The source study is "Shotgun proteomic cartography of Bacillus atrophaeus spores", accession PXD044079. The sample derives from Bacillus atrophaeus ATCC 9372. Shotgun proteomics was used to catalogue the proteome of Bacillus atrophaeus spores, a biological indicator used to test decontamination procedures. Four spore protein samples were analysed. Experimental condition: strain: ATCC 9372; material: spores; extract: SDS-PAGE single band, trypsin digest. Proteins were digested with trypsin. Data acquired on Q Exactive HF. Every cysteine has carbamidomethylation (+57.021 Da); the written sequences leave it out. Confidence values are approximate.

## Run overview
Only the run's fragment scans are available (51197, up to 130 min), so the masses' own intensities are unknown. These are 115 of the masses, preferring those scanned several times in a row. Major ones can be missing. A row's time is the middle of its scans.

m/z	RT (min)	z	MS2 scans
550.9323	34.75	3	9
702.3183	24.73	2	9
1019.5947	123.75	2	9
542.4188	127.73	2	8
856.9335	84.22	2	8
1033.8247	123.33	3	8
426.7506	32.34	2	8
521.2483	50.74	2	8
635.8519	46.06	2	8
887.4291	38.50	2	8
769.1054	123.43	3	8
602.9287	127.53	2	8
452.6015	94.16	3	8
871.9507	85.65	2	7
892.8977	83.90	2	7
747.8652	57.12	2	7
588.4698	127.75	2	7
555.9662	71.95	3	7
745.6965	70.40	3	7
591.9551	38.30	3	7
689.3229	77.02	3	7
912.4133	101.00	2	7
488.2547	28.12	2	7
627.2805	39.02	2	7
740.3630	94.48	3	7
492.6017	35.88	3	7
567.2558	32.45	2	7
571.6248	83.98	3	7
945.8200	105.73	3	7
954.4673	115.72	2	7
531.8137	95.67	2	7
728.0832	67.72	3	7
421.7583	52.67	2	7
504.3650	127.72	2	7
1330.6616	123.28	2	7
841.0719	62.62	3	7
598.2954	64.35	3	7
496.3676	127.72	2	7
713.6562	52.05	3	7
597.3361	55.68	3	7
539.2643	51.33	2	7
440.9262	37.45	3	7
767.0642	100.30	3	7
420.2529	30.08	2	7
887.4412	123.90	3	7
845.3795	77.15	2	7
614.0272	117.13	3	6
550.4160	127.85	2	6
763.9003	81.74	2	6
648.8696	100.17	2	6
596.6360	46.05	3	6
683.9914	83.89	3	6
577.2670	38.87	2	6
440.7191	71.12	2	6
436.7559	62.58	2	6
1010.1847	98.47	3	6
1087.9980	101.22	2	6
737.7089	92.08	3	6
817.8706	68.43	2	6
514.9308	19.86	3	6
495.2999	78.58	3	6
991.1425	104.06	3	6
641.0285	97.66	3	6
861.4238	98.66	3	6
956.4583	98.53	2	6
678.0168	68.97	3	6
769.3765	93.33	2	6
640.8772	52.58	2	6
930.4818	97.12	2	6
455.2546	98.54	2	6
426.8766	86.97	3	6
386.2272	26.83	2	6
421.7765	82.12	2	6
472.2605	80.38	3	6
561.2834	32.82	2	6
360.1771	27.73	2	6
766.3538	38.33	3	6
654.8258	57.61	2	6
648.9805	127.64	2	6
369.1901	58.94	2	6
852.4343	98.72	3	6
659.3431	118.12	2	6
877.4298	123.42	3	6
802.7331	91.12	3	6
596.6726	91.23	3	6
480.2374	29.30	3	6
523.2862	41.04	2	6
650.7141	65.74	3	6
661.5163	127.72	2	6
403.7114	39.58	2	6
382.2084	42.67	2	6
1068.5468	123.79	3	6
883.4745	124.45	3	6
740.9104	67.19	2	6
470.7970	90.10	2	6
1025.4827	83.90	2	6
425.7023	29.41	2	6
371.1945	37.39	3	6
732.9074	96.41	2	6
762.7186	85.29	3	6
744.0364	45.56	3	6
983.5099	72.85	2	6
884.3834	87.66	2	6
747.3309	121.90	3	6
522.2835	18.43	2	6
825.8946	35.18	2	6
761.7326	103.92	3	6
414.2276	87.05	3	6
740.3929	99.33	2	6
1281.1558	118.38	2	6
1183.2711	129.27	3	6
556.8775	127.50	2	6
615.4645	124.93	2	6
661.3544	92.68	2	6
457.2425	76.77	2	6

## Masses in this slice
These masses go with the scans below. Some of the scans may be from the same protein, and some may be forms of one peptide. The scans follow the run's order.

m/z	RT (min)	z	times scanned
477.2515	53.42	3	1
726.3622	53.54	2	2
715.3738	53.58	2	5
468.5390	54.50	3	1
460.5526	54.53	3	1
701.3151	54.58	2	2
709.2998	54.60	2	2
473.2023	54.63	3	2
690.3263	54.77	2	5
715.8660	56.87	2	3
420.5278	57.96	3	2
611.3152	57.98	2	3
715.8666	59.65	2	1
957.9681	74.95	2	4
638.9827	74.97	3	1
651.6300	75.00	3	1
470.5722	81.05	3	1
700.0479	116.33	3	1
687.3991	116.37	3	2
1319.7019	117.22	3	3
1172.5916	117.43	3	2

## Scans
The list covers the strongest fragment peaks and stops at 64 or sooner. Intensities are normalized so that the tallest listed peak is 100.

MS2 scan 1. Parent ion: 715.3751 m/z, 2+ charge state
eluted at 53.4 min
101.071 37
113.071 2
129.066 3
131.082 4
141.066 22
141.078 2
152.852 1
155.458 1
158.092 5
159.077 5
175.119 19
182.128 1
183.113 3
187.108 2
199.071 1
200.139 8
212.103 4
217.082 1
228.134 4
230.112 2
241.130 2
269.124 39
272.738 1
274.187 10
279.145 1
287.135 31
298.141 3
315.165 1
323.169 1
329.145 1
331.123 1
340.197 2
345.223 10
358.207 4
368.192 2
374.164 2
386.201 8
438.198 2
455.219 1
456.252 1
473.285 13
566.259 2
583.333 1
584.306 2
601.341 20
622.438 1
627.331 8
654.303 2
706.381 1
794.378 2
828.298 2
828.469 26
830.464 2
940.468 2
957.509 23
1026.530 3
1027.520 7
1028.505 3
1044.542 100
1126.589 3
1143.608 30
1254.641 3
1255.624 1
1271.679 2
Top hit: GTQVSENLQQAVR
P(correct): 99%
Source protein: Spore peptidoglycan hydrolase (BATR1942_18690, A0ABN3ZFU9)
Identified fragments: 101.071 = imm. Q, 131.082 = a2, 141.066 = b2-H2O, 158.092 = y1-NH3, 159.077 = b2, 175.119 = y1, 187.108 = int VS, 199.071 = int SE-H2O, 200.139 = int QV-CO, 212.103 = int TQ-H2O, 217.082 = int SE, 228.134 = int QV, 230.112 = int TQ, 269.124 = b3-H2O, 274.187 = y2, 287.135 = b3, 315.165 = int QVS, 331.123 = int SEN, 345.223 = y3, 358.207 = a4, 368.192 = b4-H2O, 386.201 = b4, 455.219 = b5-H2O, 456.252 = y4-NH3, 473.285 = y4, 601.341 = y5, 627.331 = y11-H2O(2+), 828.469 = y7, 957.509 = y8, 1026.530 = y9-H2O, 1027.520 = y9-NH3, 1044.542 = y9, 1126.589 = y10-NH3, 1143.608 = y10, 1254.641 = y11-NH3, 1255.624 = b12, 1271.679 = y11

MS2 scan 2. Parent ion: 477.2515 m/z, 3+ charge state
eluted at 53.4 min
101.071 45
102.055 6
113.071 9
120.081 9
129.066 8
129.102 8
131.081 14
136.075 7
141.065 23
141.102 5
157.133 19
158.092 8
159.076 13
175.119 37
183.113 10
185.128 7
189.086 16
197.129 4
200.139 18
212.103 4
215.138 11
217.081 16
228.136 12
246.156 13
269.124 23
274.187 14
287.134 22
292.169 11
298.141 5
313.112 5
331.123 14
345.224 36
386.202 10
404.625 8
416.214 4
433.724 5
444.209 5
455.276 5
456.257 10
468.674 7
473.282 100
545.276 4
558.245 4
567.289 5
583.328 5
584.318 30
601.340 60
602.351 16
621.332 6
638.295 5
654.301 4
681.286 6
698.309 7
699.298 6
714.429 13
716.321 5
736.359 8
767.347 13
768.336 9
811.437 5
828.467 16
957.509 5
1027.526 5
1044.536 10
The same neutral mass as scan 1, in a different charge state and at about the same time. Shared peaks include that scan's y1, y2, y3, y4, y5, y7, y8 and y9.
Top hit: GTQVSENLQQAVR
P(correct): 99%
Source protein: Spore peptidoglycan hydrolase (BATR1942_18690, A0ABN3ZFU9)
Identified fragments: 101.071 = imm. Q, 102.055 = imm. E, 131.081 = a2, 141.065 = b2-H2O, 158.092 = y1-NH3, 159.076 = b2, 175.119 = y1, 189.086 = int SE-CO, 217.081 = int SE, 269.124 = b3-H2O, 274.187 = y2, 287.134 = b3, 313.112 = int SEN-H2O, 331.123 = int SEN, 345.224 = y3, 386.202 = b4, 416.214 = int TQVS, 444.209 = int QVSE, 456.257 = y4-NH3, 473.282 = y4, 584.318 = y5-NH3, 601.340 = y5, 698.309 = b7-H2O, 699.298 = b7-NH3, 714.429 = y6, 716.321 = b7, 811.437 = y7-NH3, 828.467 = y7, 957.509 = y8, 1044.536 = y9

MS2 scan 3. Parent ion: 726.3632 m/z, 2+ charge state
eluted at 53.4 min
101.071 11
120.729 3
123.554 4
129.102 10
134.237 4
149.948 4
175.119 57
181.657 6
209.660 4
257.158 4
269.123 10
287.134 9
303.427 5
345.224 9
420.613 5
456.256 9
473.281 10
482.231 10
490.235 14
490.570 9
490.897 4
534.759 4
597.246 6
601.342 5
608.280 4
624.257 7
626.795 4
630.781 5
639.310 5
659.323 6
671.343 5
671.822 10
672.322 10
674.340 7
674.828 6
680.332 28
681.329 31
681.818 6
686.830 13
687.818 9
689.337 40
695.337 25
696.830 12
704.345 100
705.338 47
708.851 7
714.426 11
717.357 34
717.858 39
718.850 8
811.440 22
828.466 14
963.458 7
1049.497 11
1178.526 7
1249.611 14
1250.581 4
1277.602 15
Against scan 1, the neutral mass is about 21.98 Da heavier. The peaks in common include scan 1's b3, y1, y3, y4, y5 and y7. Moved by the same mass: that scan's b12 to 1277.602.
Top hit: GTQVSENLQQAVR with a sodium ion in place of a proton (+21.982 Da) (unlocalised)
P(correct): 90%
Source protein: Spore peptidoglycan hydrolase (BATR1942_18690, A0ABN3ZFU9)
Identified fragments: 101.071 = imm. Q, 175.119 = y1, 257.158 = y2-NH3, 269.123 = b3-H2O, 287.134 = b3, 345.224 = y3, 456.256 = y4-NH3, 473.281 = y4, 601.342 = y5, 624.257 = b6, 689.337 = y12-NH3(2+), 714.426 = y6, 717.357 = prec-H2O(2+), 717.858 = prec-NH3(2+), 811.440 = y7-NH3, 828.466 = y7, 1049.497 = y9-NH3, 1178.526 = b11, 1249.611 = a12, 1277.602 = b12

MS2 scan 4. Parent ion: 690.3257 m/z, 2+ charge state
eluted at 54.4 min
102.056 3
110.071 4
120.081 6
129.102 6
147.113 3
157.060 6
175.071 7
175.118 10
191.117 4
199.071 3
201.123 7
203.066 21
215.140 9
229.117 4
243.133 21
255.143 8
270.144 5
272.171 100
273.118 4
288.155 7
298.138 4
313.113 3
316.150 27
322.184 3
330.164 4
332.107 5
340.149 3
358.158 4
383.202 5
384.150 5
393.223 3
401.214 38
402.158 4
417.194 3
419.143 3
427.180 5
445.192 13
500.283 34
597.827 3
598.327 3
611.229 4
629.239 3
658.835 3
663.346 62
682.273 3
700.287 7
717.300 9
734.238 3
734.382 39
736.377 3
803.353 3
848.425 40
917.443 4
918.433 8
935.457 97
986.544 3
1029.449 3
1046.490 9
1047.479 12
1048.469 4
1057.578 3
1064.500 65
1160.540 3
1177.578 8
Top hit: SDIESNAYVEPR
P(correct): 99%
Source protein: Spore peptidoglycan hydrolase (BATR1942_18690, A0ABN3ZFU9)
Identified fragments: 102.056 = imm. E, 175.071 = a2, 175.118 = y1, 201.123 = int DI-CO, 203.066 = b2, 215.140 = int IE-CO, 229.117 = int DI, 243.133 = int IE, 255.143 = y2-NH3, 272.171 = y2, 273.118 = int SNA, 288.155 = a3, 298.138 = b3-H2O, 316.150 = b3, 330.164 = int IES, 340.149 = int DIE-H2O, 358.158 = int DIE, 383.202 = y3-H2O, 401.214 = y3, 402.158 = int ESNA, 417.194 = a4, 427.180 = b4-H2O, 445.192 = b4, 500.283 = y4, 629.239 = b6-NH3, 663.346 = y5, 717.300 = b7, 734.382 = y6, 848.425 = y7, 917.443 = y8-H2O, 918.433 = y8-NH3, 935.457 = y8, 1046.490 = y9-H2O, 1047.479 = y9-NH3, 1064.500 = y9, 1177.578 = y10

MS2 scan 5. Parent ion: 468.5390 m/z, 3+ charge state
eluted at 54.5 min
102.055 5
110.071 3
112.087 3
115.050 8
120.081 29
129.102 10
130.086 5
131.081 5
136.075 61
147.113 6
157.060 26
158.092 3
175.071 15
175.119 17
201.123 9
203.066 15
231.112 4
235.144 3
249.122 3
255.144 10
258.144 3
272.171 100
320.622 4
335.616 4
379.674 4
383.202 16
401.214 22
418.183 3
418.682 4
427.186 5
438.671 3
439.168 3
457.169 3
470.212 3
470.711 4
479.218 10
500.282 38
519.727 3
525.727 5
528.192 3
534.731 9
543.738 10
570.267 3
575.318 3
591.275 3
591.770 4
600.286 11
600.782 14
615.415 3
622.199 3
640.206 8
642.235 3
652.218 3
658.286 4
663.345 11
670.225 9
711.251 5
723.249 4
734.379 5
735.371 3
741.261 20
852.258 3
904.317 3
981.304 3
Compared with scan 4, this peptide measures about 23.96 Da heavier. The peaks in common include scan 4's b2, y1, y2, y3, y4, y5 and y6. Moved by the same mass: scan 4's b7 to 741.261.
Top hit: SDIESNAYVEPR, carrying an aluminium ion in place of three protons (+23.958 Da) at an undetermined site
P(correct): 90%
Source protein: Spore peptidoglycan hydrolase (BATR1942_18690, A0ABN3ZFU9)
Identified fragments: 102.055 = imm. E, 112.087 = imm. R-NH3, 136.075 = imm. Y, 158.092 = y1-NH3, 175.071 = a2, 175.119 = y1, 203.066 = b2, 255.144 = y2-NH3, 272.171 = y2, 383.202 = y3-H2O, 401.214 = y3, 500.282 = y4, 652.218 = b6-H2O, 663.345 = y5, 670.225 = b6, 723.249 = b7-H2O, 734.379 = y6, 741.261 = b7, 904.317 = b8

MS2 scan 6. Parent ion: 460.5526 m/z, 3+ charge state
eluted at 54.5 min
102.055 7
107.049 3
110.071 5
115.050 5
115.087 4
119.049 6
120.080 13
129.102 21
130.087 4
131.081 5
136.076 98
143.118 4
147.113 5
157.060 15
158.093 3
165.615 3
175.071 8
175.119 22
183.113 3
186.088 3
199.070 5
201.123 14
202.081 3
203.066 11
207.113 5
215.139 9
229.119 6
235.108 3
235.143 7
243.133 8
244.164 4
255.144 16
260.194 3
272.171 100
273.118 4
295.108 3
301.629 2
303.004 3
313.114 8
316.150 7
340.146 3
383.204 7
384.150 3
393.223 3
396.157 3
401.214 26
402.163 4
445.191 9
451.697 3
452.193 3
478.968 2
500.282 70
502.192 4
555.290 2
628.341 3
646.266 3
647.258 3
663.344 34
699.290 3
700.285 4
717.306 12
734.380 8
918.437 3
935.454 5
Same neutral mass as scan 4, in a different charge state and at about the same time. Recurring here: scan 4's b7, y1, y2, y3, y4, y5, y6 and y8.
Top hit: SDIESNAYVEPR
P(correct): 99%
Source protein: Spore peptidoglycan hydrolase (BATR1942_18690, A0ABN3ZFU9)
Identified fragments: 102.055 = imm. E, 136.076 = imm. Y, 158.093 = y1-NH3, 175.071 = a2, 175.119 = y1, 186.088 = int NA, 201.123 = int DI-CO, 202.081 = int SN, 203.066 = b2, 207.113 = int AY-CO, 215.139 = int IE-CO, 229.119 = int DI, 235.108 = int AY, 243.133 = int IE, 255.144 = y2-NH3, 272.171 = y2, 273.118 = int SNA, 316.150 = b3, 383.204 = y3-H2O, 401.214 = y3, 402.163 = int ESNA, 445.191 = b4, 500.282 = y4, 646.266 = b6, 663.344 = y5, 699.290 = b7-H2O, 717.306 = b7, 734.380 = y6, 918.437 = y8-NH3, 935.454 = y8

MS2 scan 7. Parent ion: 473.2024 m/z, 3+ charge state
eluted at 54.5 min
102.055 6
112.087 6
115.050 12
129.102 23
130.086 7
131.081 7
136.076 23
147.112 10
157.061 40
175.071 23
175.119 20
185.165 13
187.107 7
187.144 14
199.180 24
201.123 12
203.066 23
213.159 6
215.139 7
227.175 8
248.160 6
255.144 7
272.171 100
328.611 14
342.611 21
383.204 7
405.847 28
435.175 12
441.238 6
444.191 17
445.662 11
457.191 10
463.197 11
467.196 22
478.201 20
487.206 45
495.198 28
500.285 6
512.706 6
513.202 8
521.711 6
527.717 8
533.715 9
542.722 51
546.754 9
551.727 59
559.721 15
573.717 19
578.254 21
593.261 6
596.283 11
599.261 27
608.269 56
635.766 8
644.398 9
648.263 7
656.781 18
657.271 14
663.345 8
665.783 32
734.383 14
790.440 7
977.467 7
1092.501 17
Relative to scan 4, this peptide measures about 37.95 Da heavier. Recurring here: that scan's b2, y1, y2, y4, y5 and y6.
Top hit: SDIESNAYVEPR + a calcium ion in place of two protons (+37.947 Da) (site open)
P(correct): 90%
Source protein: Spore peptidoglycan hydrolase (BATR1942_18690, A0ABN3ZFU9)
Identified fragments: 102.055 = imm. E, 112.087 = imm. R-NH3, 136.076 = imm. Y, 175.071 = a2, 175.119 = y1, 203.066 = b2, 255.144 = y2-NH3, 272.171 = y2, 383.204 = y3-H2O, 405.847 = y10(3+), 444.191 = y11(3+), 467.196 = prec-H2O(3+), 500.285 = y4, 542.722 = y9-H2O(2+), 551.727 = y9(2+), 599.261 = y10-H2O(2+), 608.269 = y10(2+), 656.781 = y11-H2O(2+), 657.271 = y11-NH3(2+), 663.345 = y5, 665.783 = y11(2+), 734.383 = y6

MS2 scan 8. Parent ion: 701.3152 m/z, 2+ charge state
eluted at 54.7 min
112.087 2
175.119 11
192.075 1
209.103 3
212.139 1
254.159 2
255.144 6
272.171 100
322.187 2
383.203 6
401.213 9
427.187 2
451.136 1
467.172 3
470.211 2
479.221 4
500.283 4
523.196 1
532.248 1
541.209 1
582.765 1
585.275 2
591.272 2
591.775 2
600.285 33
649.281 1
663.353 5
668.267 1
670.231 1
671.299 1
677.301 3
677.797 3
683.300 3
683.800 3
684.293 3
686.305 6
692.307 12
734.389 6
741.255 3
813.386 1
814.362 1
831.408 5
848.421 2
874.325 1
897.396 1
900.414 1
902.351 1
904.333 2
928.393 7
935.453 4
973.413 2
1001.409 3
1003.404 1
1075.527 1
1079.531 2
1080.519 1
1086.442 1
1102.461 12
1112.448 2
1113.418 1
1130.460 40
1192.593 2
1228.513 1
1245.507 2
Relative to scan 4, the neutral mass is about 21.98 Da heavier. Recurring here: that scan's y1, y2, y3, y4, y5, y6, y7 and y8. Moved by the same mass: scan 4's b4 to 467.172.
Top hit: SDIESNAYVEPR plus a sodium ion in place of a proton (+21.982 Da), site not determined
P(correct): 90%
Source protein: Spore peptidoglycan hydrolase (BATR1942_18690, A0ABN3ZFU9)
Identified fragments: 112.087 = imm. R-NH3, 175.119 = y1, 254.159 = y2-H2O, 255.144 = y2-NH3, 272.171 = y2, 383.203 = y3-H2O, 401.213 = y3, 467.172 = b4, 500.283 = y4, 649.281 = y11-NH3(2+), 663.353 = y5, 692.307 = prec-H2O(2+), 734.389 = y6, 831.408 = y7-NH3, 848.421 = y7, 902.351 = b8, 935.453 = y8, 1001.409 = b9, 1102.461 = a10, 1112.448 = b10-H2O, 1113.418 = b10-NH3, 1130.460 = b10

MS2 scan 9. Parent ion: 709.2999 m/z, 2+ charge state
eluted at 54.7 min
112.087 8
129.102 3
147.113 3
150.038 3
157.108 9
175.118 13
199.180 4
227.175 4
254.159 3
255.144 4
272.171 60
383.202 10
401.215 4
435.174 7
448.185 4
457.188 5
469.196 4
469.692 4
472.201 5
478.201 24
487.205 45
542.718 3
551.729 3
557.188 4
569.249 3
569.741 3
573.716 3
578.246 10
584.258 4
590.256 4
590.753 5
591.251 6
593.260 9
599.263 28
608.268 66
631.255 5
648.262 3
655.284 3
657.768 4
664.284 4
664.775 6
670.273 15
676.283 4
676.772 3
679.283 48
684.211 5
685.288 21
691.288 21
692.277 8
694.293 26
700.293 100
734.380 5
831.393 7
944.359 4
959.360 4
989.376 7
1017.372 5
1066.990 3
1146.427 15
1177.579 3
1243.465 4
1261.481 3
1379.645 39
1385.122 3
Top hit: no peptide assigned

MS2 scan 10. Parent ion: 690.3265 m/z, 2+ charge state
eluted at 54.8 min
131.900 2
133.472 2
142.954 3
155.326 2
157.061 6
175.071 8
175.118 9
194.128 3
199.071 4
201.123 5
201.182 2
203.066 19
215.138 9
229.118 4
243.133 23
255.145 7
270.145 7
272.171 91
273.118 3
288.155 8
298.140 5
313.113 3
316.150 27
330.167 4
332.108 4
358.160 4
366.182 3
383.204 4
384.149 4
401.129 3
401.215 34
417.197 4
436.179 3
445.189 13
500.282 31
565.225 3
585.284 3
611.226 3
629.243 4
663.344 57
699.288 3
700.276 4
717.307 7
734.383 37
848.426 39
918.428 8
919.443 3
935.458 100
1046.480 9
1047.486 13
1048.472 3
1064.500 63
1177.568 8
The same precursor as scan 4 and at about the same time. Shared peaks include scan 4's y2, y3, y4, y5, y6, y7, y8 and y9.
Top hit: SDIESNAYVEPR
P(correct): 99%
Source protein: Spore peptidoglycan hydrolase (BATR1942_18690, A0ABN3ZFU9)
Identified fragments: 175.071 = a2, 175.118 = y1, 201.123 = int DI-CO, 203.066 = b2, 215.138 = int IE-CO, 229.118 = int DI, 243.133 = int IE, 255.145 = y2-NH3, 272.171 = y2, 273.118 = int SNA, 288.155 = a3, 298.140 = b3-H2O, 316.150 = b3, 330.167 = int IES, 358.160 = int DIE, 383.204 = y3-H2O, 401.215 = y3, 417.197 = a4, 436.179 = int SNAY, 445.189 = b4, 500.282 = y4, 629.243 = b6-NH3, 663.344 = y5, 699.288 = b7-H2O, 700.276 = b7-NH3, 717.307 = b7, 734.383 = y6, 848.426 = y7, 918.428 = y8-NH3, 935.458 = y8, 1046.480 = y9-H2O, 1064.500 = y9

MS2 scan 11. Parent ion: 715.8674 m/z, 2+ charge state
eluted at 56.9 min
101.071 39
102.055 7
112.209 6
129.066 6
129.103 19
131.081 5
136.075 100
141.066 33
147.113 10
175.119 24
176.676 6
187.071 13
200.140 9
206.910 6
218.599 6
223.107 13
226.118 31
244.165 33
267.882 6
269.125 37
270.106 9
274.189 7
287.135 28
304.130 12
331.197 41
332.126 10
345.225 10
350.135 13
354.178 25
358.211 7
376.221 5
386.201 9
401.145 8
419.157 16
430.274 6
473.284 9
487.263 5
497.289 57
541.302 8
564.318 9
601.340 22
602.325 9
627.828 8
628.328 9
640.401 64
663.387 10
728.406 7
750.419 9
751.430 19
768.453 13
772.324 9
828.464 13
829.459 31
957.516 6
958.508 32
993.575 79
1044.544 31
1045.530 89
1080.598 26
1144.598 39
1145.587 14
Compared with scan 1, the neutral mass is about 0.98 Da heavier. Shared peaks include that scan's b3, b4, y1, y2, y3, y4 and y5. Shifted by that mass: that scan's y7 to 829.459, y9 to 1045.530, y10 to 1144.598.
Top hit: GTQVSEN(deam)LQQAVR
P(correct): 65%
Other possibilities: GTQVSENLQ(deam)QAVR (25%)
These differ only in where the modification sits.
Source protein: Spore peptidoglycan hydrolase (BATR1942_18690, A0ABN3ZFU9)
Identified fragments for the leading candidate: 101.071 = imm. Q, 102.055 = imm. E, 131.081 = a2, 141.066 = b2-H2O, 175.119 = y1, 269.125 = b3-H2O, 270.106 = b3-NH3, 274.189 = y2, 287.135 = b3, 345.225 = y3, 358.211 = a4, 386.201 = b4, 473.284 = y4, 601.340 = y5, 627.828 = y11-H2O(2+), 628.328 = y11-H2O(2+)+i, 829.459 = y7, 1045.530 = y9, 1144.598 = y10

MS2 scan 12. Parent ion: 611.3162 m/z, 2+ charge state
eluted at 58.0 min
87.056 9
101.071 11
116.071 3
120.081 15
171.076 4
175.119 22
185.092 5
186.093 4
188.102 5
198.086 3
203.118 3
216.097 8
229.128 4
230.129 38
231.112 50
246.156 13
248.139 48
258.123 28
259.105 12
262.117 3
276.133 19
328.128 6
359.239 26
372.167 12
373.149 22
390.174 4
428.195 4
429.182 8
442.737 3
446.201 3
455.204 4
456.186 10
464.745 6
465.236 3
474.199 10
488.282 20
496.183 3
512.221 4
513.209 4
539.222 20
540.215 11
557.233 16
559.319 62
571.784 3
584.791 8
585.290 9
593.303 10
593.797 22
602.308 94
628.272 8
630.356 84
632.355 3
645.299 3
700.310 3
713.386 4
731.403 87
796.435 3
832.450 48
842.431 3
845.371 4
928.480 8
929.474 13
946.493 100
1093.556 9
Top hit: QFNTTAAELAR
P(correct): 99%
Source protein: Spore peptidoglycan hydrolase (BATR1942_18690, A0ABN3ZFU9)
Identified fragments: 87.056 = imm. N, 101.071 = a1, 120.081 = imm. F, 175.119 = y1, 188.102 = int NT-CO, 198.086 = int NT-H2O, 216.097 = int NT, 229.128 = y2-NH3, 246.156 = y2, 248.139 = a2, 258.123 = b2-H2O, 259.105 = b2-NH3, 262.117 = int FN, 276.133 = b2, 359.239 = y3, 372.167 = b3-H2O, 373.149 = b3-NH3, 390.174 = b3, 464.745 = y9-H2O(2+), 465.236 = y9-NH3(2+), 474.199 = b4-NH3, 488.282 = y4, 559.319 = y5, 602.308 = prec-H2O(2+), 630.356 = y6, 645.299 = b6-H2O, 713.386 = y7-H2O, 731.403 = y7, 832.450 = y8, 845.371 = b8-H2O, 928.480 = y9-H2O, 929.474 = y9-NH3, 946.493 = y9, 1093.556 = y10

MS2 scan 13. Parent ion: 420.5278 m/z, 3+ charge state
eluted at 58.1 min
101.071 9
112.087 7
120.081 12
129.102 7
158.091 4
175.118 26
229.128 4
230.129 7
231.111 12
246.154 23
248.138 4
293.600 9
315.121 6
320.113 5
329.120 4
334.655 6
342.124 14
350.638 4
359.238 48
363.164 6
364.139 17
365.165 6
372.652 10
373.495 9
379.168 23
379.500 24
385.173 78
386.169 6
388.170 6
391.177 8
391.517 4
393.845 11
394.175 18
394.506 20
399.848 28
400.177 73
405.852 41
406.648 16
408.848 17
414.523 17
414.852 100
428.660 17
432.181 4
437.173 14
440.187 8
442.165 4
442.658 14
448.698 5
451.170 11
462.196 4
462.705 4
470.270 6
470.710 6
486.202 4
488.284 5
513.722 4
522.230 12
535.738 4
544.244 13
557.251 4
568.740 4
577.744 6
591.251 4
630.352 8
Compared with scan 12, the neutral mass is about 37.94 Da heavier. Shared peaks include scan 12's y1, y2 and y3.
Top hit: QFNTTAAELAR with a calcium ion in place of two protons (+37.947 Da); the site is not settled
P(correct): 90%
Source protein: Spore peptidoglycan hydrolase (BATR1942_18690, A0ABN3ZFU9)
Identified fragments: 101.071 = a1, 112.087 = imm. R-NH3, 120.081 = imm. F, 158.091 = y1-NH3, 175.118 = y1, 229.128 = y2-NH3, 246.154 = y2, 248.138 = a2, 334.655 = y6(2+), 359.238 = y3, 363.164 = int FNT, 385.173 = y7(2+), 414.523 = prec-H2O(3+), 414.852 = prec-NH3(3+), 557.251 = y10-H2O(2+)

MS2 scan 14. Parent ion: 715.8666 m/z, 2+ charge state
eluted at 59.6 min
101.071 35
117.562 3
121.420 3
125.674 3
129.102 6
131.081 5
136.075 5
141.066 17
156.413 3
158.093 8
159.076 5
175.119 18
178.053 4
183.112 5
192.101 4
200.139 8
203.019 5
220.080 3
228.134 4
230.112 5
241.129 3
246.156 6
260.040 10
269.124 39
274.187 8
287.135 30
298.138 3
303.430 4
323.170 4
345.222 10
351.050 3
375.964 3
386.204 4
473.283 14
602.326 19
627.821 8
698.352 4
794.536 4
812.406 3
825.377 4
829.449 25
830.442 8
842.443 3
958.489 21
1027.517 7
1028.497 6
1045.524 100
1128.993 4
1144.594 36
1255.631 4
Relative to scan 1, this peptide measures about 0.98 Da heavier. Recurring here: scan 1's b2, b3, b4, y1, y2, y3 and y4. Moved by the same mass: that scan's y5 to 602.326, y7 to 829.449, y8 to 958.489, y9 to 1045.524, y10 to 1144.594.
Top hit: GTQVSENLQ(deam)QAVR
P(correct): 95%
Source protein: Spore peptidoglycan hydrolase (BATR1942_18690, A0ABN3ZFU9)
Identified fragments: 101.071 = imm. Q, 131.081 = a2, 141.066 = b2-H2O, 158.093 = y1-NH3, 159.076 = b2, 175.119 = y1, 200.139 = int QV-CO, 228.134 = int QV, 230.112 = int TQ, 269.124 = b3-H2O, 274.187 = y2, 287.135 = b3, 345.222 = y3, 386.204 = b4, 473.283 = y4, 602.326 = y5, 627.821 = y11-H2O(2+), 829.449 = y7, 958.489 = y8, 1027.517 = y9-H2O, 1028.497 = y9-NH3, 1045.524 = y9, 1144.594 = y10, 1255.631 = y11-NH3

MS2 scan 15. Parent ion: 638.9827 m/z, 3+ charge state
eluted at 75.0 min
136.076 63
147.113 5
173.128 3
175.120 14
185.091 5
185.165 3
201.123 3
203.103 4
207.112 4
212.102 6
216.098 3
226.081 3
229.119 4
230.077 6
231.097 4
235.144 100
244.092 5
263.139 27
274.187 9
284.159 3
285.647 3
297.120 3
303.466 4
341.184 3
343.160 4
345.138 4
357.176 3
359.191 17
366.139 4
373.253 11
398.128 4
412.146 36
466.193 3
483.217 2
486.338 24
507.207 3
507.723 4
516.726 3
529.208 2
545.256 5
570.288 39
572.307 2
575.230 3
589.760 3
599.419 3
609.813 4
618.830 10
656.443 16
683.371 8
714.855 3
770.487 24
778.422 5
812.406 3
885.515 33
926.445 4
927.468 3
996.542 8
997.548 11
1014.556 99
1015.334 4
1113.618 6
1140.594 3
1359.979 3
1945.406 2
Top hit: TTVNEITETNEIPNPDK
P(correct): 90%
Source protein: Spore peptidoglycan hydrolase (BATR1942_18690, A0ABN3ZFU9)
Identified fragments: 147.113 = y1, 185.091 = b2-H2O, 203.103 = b2, 284.159 = b3-H2O, 285.647 = y5(2+), 341.184 = y3-H2O, 359.191 = y3, 545.256 = b5, 570.288 = y5, 683.371 = y6, 812.406 = y7
Looks chimeric with: YVEDNGIIVVR, charge 2, m/z 638.85; its peaks: 175.120 = y1, 263.139 = b2, 274.187 = y2, 373.253 = y3, 486.338 = y4, 507.207 = b4, 599.419 = y5, 656.443 = y6, 770.487 = y7, 885.515 = y8, 1014.556 = y9, 1113.618 = y10

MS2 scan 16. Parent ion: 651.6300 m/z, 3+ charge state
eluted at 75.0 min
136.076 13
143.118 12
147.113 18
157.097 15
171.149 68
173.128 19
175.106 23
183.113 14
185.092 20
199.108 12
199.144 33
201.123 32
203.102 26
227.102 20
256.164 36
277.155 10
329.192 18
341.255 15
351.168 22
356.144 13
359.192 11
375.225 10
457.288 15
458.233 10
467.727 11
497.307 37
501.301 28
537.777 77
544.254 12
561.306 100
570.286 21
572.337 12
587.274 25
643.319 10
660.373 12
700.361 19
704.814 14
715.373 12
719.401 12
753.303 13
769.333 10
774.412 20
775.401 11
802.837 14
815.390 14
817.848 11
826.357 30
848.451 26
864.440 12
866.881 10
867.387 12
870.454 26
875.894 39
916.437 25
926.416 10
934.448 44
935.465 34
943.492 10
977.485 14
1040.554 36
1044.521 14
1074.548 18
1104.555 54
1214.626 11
Against scan 15, the neutral mass is about 37.94 Da heavier. The peaks in common include that scan's b2, y1, y3 and y5.
Top hit: TTVNEITETNEIPNPDK + a calcium ion in place of two protons (+37.947 Da) (site open)
P(correct): 90%
Source protein: Spore peptidoglycan hydrolase (BATR1942_18690, A0ABN3ZFU9)
Identified fragments: 147.113 = y1, 175.106 = a2, 185.092 = b2-H2O, 203.102 = b2, 359.192 = y3, 570.286 = y5, 704.814 = y12(2+), 769.333 = y13(2+), 817.848 = y14-NH3(2+), 826.357 = y14(2+), 866.881 = y15-H2O(2+), 867.387 = y15-H2O(2+)+i, 875.894 = y15(2+), 926.416 = y16(2+)

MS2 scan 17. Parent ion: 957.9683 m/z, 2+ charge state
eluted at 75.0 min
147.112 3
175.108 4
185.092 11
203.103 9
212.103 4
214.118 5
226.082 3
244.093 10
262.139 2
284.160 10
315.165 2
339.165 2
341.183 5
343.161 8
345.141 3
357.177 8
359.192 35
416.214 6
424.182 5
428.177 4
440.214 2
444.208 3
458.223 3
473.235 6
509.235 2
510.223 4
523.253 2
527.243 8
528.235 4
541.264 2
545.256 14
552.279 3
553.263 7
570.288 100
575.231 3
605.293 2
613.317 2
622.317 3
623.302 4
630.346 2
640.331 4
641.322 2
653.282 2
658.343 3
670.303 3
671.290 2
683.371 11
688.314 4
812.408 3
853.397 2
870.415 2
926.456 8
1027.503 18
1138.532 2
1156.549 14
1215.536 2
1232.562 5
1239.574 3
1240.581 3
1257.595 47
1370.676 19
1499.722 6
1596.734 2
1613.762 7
The same neutral mass as scan 15, at another charge and at about the same time. Recurring here: that scan's b2, b5, y1, y3, y5, y6 and y7.
Top hit: TTVNEITETNEIPNPDK
P(correct): 99%
Source protein: Spore peptidoglycan hydrolase (BATR1942_18690, A0ABN3ZFU9)
Identified fragments: 147.112 = y1, 175.108 = a2, 185.092 = b2-H2O, 203.103 = b2, 212.103 = int PN, 214.118 = int VN, 226.082 = int NE-H2O, 244.093 = int NE, 262.139 = y2, 284.160 = b3-H2O, 315.165 = int TVN, 339.165 = int NEI-H2O, 341.183 = y3-H2O, 343.161 = int VNE, 345.141 = int ETN, 357.177 = int NEI, 359.192 = y3, 416.214 = b4, 424.182 = int PNPD, 444.208 = int TVNE, 458.223 = int NEIT, 473.235 = y4, 527.243 = b5-H2O, 545.256 = b5, 552.279 = y5-H2O, 553.263 = y5-NH3, 570.288 = y5, 630.346 = a6, 640.331 = b6-H2O, 658.343 = b6, 683.371 = y6, 812.408 = y7, 870.415 = b8-H2O, 926.456 = y8, 1027.503 = y9, 1138.532 = y10-H2O, 1156.549 = y10, 1215.536 = b11-NH3, 1232.562 = b11, 1239.574 = y11-H2O, 1240.581 = y11-H2O+i, 1257.595 = y11, 1370.676 = y12, 1499.722 = y13, 1596.734 = y14-NH3, 1613.762 = y14

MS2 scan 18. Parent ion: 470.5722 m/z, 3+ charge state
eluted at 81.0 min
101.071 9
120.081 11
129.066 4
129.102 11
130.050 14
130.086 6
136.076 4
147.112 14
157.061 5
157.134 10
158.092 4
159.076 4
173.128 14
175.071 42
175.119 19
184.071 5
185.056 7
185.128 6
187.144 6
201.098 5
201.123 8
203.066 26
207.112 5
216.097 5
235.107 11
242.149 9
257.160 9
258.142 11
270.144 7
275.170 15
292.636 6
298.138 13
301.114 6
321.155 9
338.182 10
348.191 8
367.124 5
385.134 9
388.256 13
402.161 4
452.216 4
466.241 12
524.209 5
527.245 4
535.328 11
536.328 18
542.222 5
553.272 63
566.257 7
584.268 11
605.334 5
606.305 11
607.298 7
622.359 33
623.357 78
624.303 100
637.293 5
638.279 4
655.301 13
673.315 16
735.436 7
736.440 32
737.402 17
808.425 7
Top hit: QGDTLSAIASQYR
P(correct): 99%
Source protein: Spore peptidoglycan hydrolase (BATR1942_18690, A0ABN3ZFU9)
Identified fragments: 101.071 = a1, 136.076 = imm. Y, 158.092 = a2, 175.119 = y1, 301.114 = b3, 321.155 = y2-NH3, 338.182 = y2, 385.134 = b4-NH3, 402.161 = b4, 466.241 = y3, 553.272 = y4, 584.268 = b6-H2O, 606.305 = y5-H2O, 624.303 = y5, 655.301 = b7-H2O, 673.315 = b7, 808.425 = y7

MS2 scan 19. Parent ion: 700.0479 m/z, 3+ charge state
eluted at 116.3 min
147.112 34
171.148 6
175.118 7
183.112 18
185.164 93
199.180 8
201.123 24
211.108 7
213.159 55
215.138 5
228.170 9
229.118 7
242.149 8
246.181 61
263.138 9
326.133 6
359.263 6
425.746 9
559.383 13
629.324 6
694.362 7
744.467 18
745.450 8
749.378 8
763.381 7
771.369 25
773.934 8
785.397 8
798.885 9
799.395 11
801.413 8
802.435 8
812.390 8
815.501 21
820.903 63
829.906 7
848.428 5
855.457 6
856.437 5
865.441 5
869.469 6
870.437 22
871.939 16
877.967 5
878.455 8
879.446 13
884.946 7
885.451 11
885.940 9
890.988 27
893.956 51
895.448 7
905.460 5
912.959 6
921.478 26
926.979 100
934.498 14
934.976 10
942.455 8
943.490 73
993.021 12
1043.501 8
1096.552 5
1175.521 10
Top hit: no peptide assigned

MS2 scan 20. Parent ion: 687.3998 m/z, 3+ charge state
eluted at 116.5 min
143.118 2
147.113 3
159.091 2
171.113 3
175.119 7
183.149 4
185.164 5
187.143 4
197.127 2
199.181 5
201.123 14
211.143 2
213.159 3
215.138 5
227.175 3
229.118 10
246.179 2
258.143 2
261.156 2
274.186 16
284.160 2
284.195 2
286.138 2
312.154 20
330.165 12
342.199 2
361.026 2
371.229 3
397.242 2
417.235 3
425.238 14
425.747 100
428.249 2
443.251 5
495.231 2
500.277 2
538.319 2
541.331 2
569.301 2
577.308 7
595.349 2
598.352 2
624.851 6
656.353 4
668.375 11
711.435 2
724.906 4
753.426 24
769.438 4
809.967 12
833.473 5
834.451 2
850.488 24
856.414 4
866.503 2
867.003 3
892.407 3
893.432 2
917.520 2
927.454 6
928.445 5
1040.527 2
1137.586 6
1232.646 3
Top hit: LVVGQTIVIPIAGQFYDVK
P(correct): 90%
Source protein: Spore peptidoglycan hydrolase (BATR1942_18690, A0ABN3ZFU9)
Identified fragments: 147.113 = y1, 185.164 = a2, 213.159 = b2, 246.179 = y2, 569.301 = y10(2+), 598.352 = b6, 711.435 = b7, 856.414 = y7, 927.454 = y8, 1040.527 = y9, 1137.586 = y10

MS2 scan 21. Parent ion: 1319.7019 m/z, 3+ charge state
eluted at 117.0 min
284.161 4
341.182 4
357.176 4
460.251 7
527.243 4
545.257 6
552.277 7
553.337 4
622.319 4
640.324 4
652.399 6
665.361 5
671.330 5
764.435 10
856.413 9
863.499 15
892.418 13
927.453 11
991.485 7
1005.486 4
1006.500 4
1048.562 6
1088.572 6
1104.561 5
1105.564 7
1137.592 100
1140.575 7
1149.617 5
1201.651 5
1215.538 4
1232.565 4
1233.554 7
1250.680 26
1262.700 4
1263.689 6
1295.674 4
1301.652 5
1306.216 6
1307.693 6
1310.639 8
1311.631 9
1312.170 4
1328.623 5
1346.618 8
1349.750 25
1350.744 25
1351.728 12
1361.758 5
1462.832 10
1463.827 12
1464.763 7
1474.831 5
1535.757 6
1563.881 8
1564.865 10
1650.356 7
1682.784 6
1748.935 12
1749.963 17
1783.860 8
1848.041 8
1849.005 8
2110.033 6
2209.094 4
Compared with scan 20, this peptide measures about 1896.91 Da heavier. Recurring here: that scan's y7, y8 and y10. Shifted by that mass: scan 20's b2 to 2110.033 (b19 here).
Top hit: TTVNEITETN(deam)EIPNPDKLVVGQTIVIPIAGQFYDVK
P(correct): 75%
Source protein: Spore peptidoglycan hydrolase (BATR1942_18690, A0ABN3ZFU9), if the peptide is right
Identified fragments: 284.161 = b3-H2O, 341.182 = int PDK, 357.176 = int NEI, 527.243 = b5-H2O, 545.257 = b5, 552.277 = int PNPDK, 640.324 = b6-H2O, 652.399 = int PDKLVV, 665.361 = int PNPDKL, 671.330 = y5, 856.413 = y7, 927.453 = y8, 1137.592 = y10, 1215.538 = b11-H2O, 1233.554 = b11, 1250.680 = y11, 1295.674 = b24-H2O(2+), 1306.216 = y24(2+), 1328.623 = b12-H2O, 1346.618 = b12, 1349.750 = y12, 1350.744 = y12+i, 1462.832 = y13, 1463.827 = y13+i, 1563.881 = y14, 1650.356 = y30(2+), 1748.935 = y16, 1848.041 = y17, 2110.033 = b19, 2209.094 = b20

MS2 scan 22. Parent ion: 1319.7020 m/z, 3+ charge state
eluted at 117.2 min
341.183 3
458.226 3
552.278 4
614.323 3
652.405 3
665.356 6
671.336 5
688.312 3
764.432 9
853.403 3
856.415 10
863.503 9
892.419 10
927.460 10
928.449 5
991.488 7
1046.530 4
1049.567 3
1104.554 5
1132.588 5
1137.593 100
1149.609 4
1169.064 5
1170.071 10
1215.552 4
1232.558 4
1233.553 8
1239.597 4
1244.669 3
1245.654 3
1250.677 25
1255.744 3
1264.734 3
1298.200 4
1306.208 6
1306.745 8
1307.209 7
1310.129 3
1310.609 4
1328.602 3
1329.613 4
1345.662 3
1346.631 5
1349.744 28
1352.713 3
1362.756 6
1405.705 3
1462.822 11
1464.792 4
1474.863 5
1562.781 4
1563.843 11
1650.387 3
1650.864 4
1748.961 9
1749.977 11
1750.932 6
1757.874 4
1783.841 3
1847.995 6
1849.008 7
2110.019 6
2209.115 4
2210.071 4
Relative to scan 20, this peptide measures about 1896.91 Da heavier. Shared peaks include that scan's y7, y8 and y10.
Top hit: TTVNEITETN(deam)EIPNPDKLVVGQTIVIPIAGQFYDVK
P(correct): 50%
Other possibilities: TTVN(deam)EITETNEIPNPDKLVVGQTIVIPIAGQFYDVK (20%); TTVNEITETNEIPNPDKLVVGQTIVIPIAGQFYDVK via the M+1 peak (10%)
Source protein: Spore peptidoglycan hydrolase (BATR1942_18690, A0ABN3ZFU9), if the peptide is right
Identified fragments for the leading candidate: 341.183 = int PDK, 458.226 = int NEIT, 552.278 = int PNPDK, 652.405 = int PDKLVV, 665.356 = int PNPDKL, 671.336 = y5, 856.415 = y7, 927.460 = y8, 1046.530 = b19-H2O(2+), 1137.593 = y10, 1215.552 = b11-H2O, 1233.553 = b11, 1239.597 = b23-NH3(2+), 1250.677 = y11, 1306.208 = y24(2+), 1328.602 = b12-H2O, 1329.613 = b12-NH3, 1346.631 = b12, 1349.744 = y12, 1362.756 = y25(2+), 1462.822 = y13, 1650.387 = y30(2+), 1748.961 = y16, 1749.977 = y16+i, 1847.995 = y17, 1849.008 = y17+i, 2110.019 = b19, 2209.115 = b20

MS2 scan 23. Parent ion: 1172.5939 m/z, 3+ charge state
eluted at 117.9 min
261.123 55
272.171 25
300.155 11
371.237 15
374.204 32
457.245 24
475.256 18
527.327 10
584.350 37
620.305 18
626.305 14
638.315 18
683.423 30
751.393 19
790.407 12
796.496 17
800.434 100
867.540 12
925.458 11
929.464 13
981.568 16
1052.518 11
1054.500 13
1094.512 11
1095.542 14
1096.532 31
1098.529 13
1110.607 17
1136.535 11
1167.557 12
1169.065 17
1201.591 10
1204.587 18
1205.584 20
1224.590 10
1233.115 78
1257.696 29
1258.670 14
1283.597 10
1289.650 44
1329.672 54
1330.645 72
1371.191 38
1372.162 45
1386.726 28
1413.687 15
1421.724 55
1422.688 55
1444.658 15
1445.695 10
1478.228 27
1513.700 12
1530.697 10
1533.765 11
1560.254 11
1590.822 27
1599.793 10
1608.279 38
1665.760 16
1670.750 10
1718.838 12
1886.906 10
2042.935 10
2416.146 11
Top hit: EAVPYLTYLGAFSFQVQRDGTLEEPPMTNLK via the M+1 peak
P(correct): 90%
Source protein: Spore peptidoglycan hydrolase (BATR1942_18690, A0ABN3ZFU9)
Identified fragments: 300.155 = b3, 374.204 = int PYL, 475.256 = int PYLT, 638.315 = int PYLTY, 800.434 = y7, 929.464 = y8, 1095.542 = y19(2+), 1169.065 = y20(2+), 1204.587 = y21(2+), 1224.590 = y22-NH3(2+), 1233.115 = y22(2+), 1289.650 = y23(2+), 1329.672 = y12, 1371.191 = y24(2+), 1421.724 = y25(2+), 1478.228 = y26(2+), 1599.793 = y28-NH3(2+), 1608.279 = y28(2+)

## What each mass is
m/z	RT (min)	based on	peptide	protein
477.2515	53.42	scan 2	GTQVSENLQQAVR	Spore peptidoglycan hydrolase (A0ABN3ZFU9)
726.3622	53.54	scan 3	GTQVSENLQQAVR + a sodium ion in place of a proton (+21.982 Da) (site open)	Spore peptidoglycan hydrolase (A0ABN3ZFU9)
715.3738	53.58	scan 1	GTQVSENLQQAVR	Spore peptidoglycan hydrolase (A0ABN3ZFU9)
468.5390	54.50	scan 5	SDIESNAYVEPR with an aluminium ion in place of three protons (+23.958 Da) (unlocalised)	Spore peptidoglycan hydrolase (A0ABN3ZFU9)
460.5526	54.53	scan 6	SDIESNAYVEPR	Spore peptidoglycan hydrolase (A0ABN3ZFU9)
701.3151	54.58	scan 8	SDIESNAYVEPR and a sodium ion in place of a proton (+21.982 Da), position not fixed by the fragments	Spore peptidoglycan hydrolase (A0ABN3ZFU9)
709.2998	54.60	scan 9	unassigned	-
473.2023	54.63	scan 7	SDIESNAYVEPR with a calcium ion in place of two protons (+37.947 Da) (unlocalised)	Spore peptidoglycan hydrolase (A0ABN3ZFU9)
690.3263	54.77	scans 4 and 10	SDIESNAYVEPR	Spore peptidoglycan hydrolase (A0ABN3ZFU9)
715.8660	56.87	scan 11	GTQVSEN(deam)LQQAVR (site uncertain)	Spore peptidoglycan hydrolase (A0ABN3ZFU9)
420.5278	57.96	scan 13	QFNTTAAELAR + a calcium ion in place of two protons (+37.947 Da) (site open)	Spore peptidoglycan hydrolase (A0ABN3ZFU9)
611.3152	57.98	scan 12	QFNTTAAELAR	Spore peptidoglycan hydrolase (A0ABN3ZFU9)
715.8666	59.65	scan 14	GTQVSENLQ(deam)QAVR	Spore peptidoglycan hydrolase (A0ABN3ZFU9)
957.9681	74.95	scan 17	TTVNEITETNEIPNPDK	Spore peptidoglycan hydrolase (A0ABN3ZFU9)
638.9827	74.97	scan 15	TTVNEITETNEIPNPDK	Spore peptidoglycan hydrolase (A0ABN3ZFU9)
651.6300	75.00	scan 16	TTVNEITETNEIPNPDK and a calcium ion in place of two protons (+37.947 Da), position not fixed by the fragments	Spore peptidoglycan hydrolase (A0ABN3ZFU9)
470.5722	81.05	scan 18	QGDTLSAIASQYR	Spore peptidoglycan hydrolase (A0ABN3ZFU9)
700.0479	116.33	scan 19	unassigned	-
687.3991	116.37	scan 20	LVVGQTIVIPIAGQFYDVK	Spore peptidoglycan hydrolase (A0ABN3ZFU9)
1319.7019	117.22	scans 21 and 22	TTVNEITETN(deam)EIPNPDKLVVGQTIVIPIAGQFYDVK (uncertain)	Spore peptidoglycan hydrolase (A0ABN3ZFU9), if the peptide is right
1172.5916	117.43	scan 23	EAVPYLTYLGAFSFQVQRDGTLEEPPMTNLK via the M+1 peak	Spore peptidoglycan hydrolase (A0ABN3ZFU9)

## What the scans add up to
- Scans 1, 2, 3, 4, 5, 6, 7, 8, 10, 11, 12, 13, 14, 15, 16, 17, 18, 20 and 23: 7 peptides of Spore peptidoglycan hydrolase (BATR1942_18690, A0ABN3ZFU9). These scans cover residues 3-51, 62-72 and 96-151 of its 426 residues. Scans 21 and 22 may belong here too.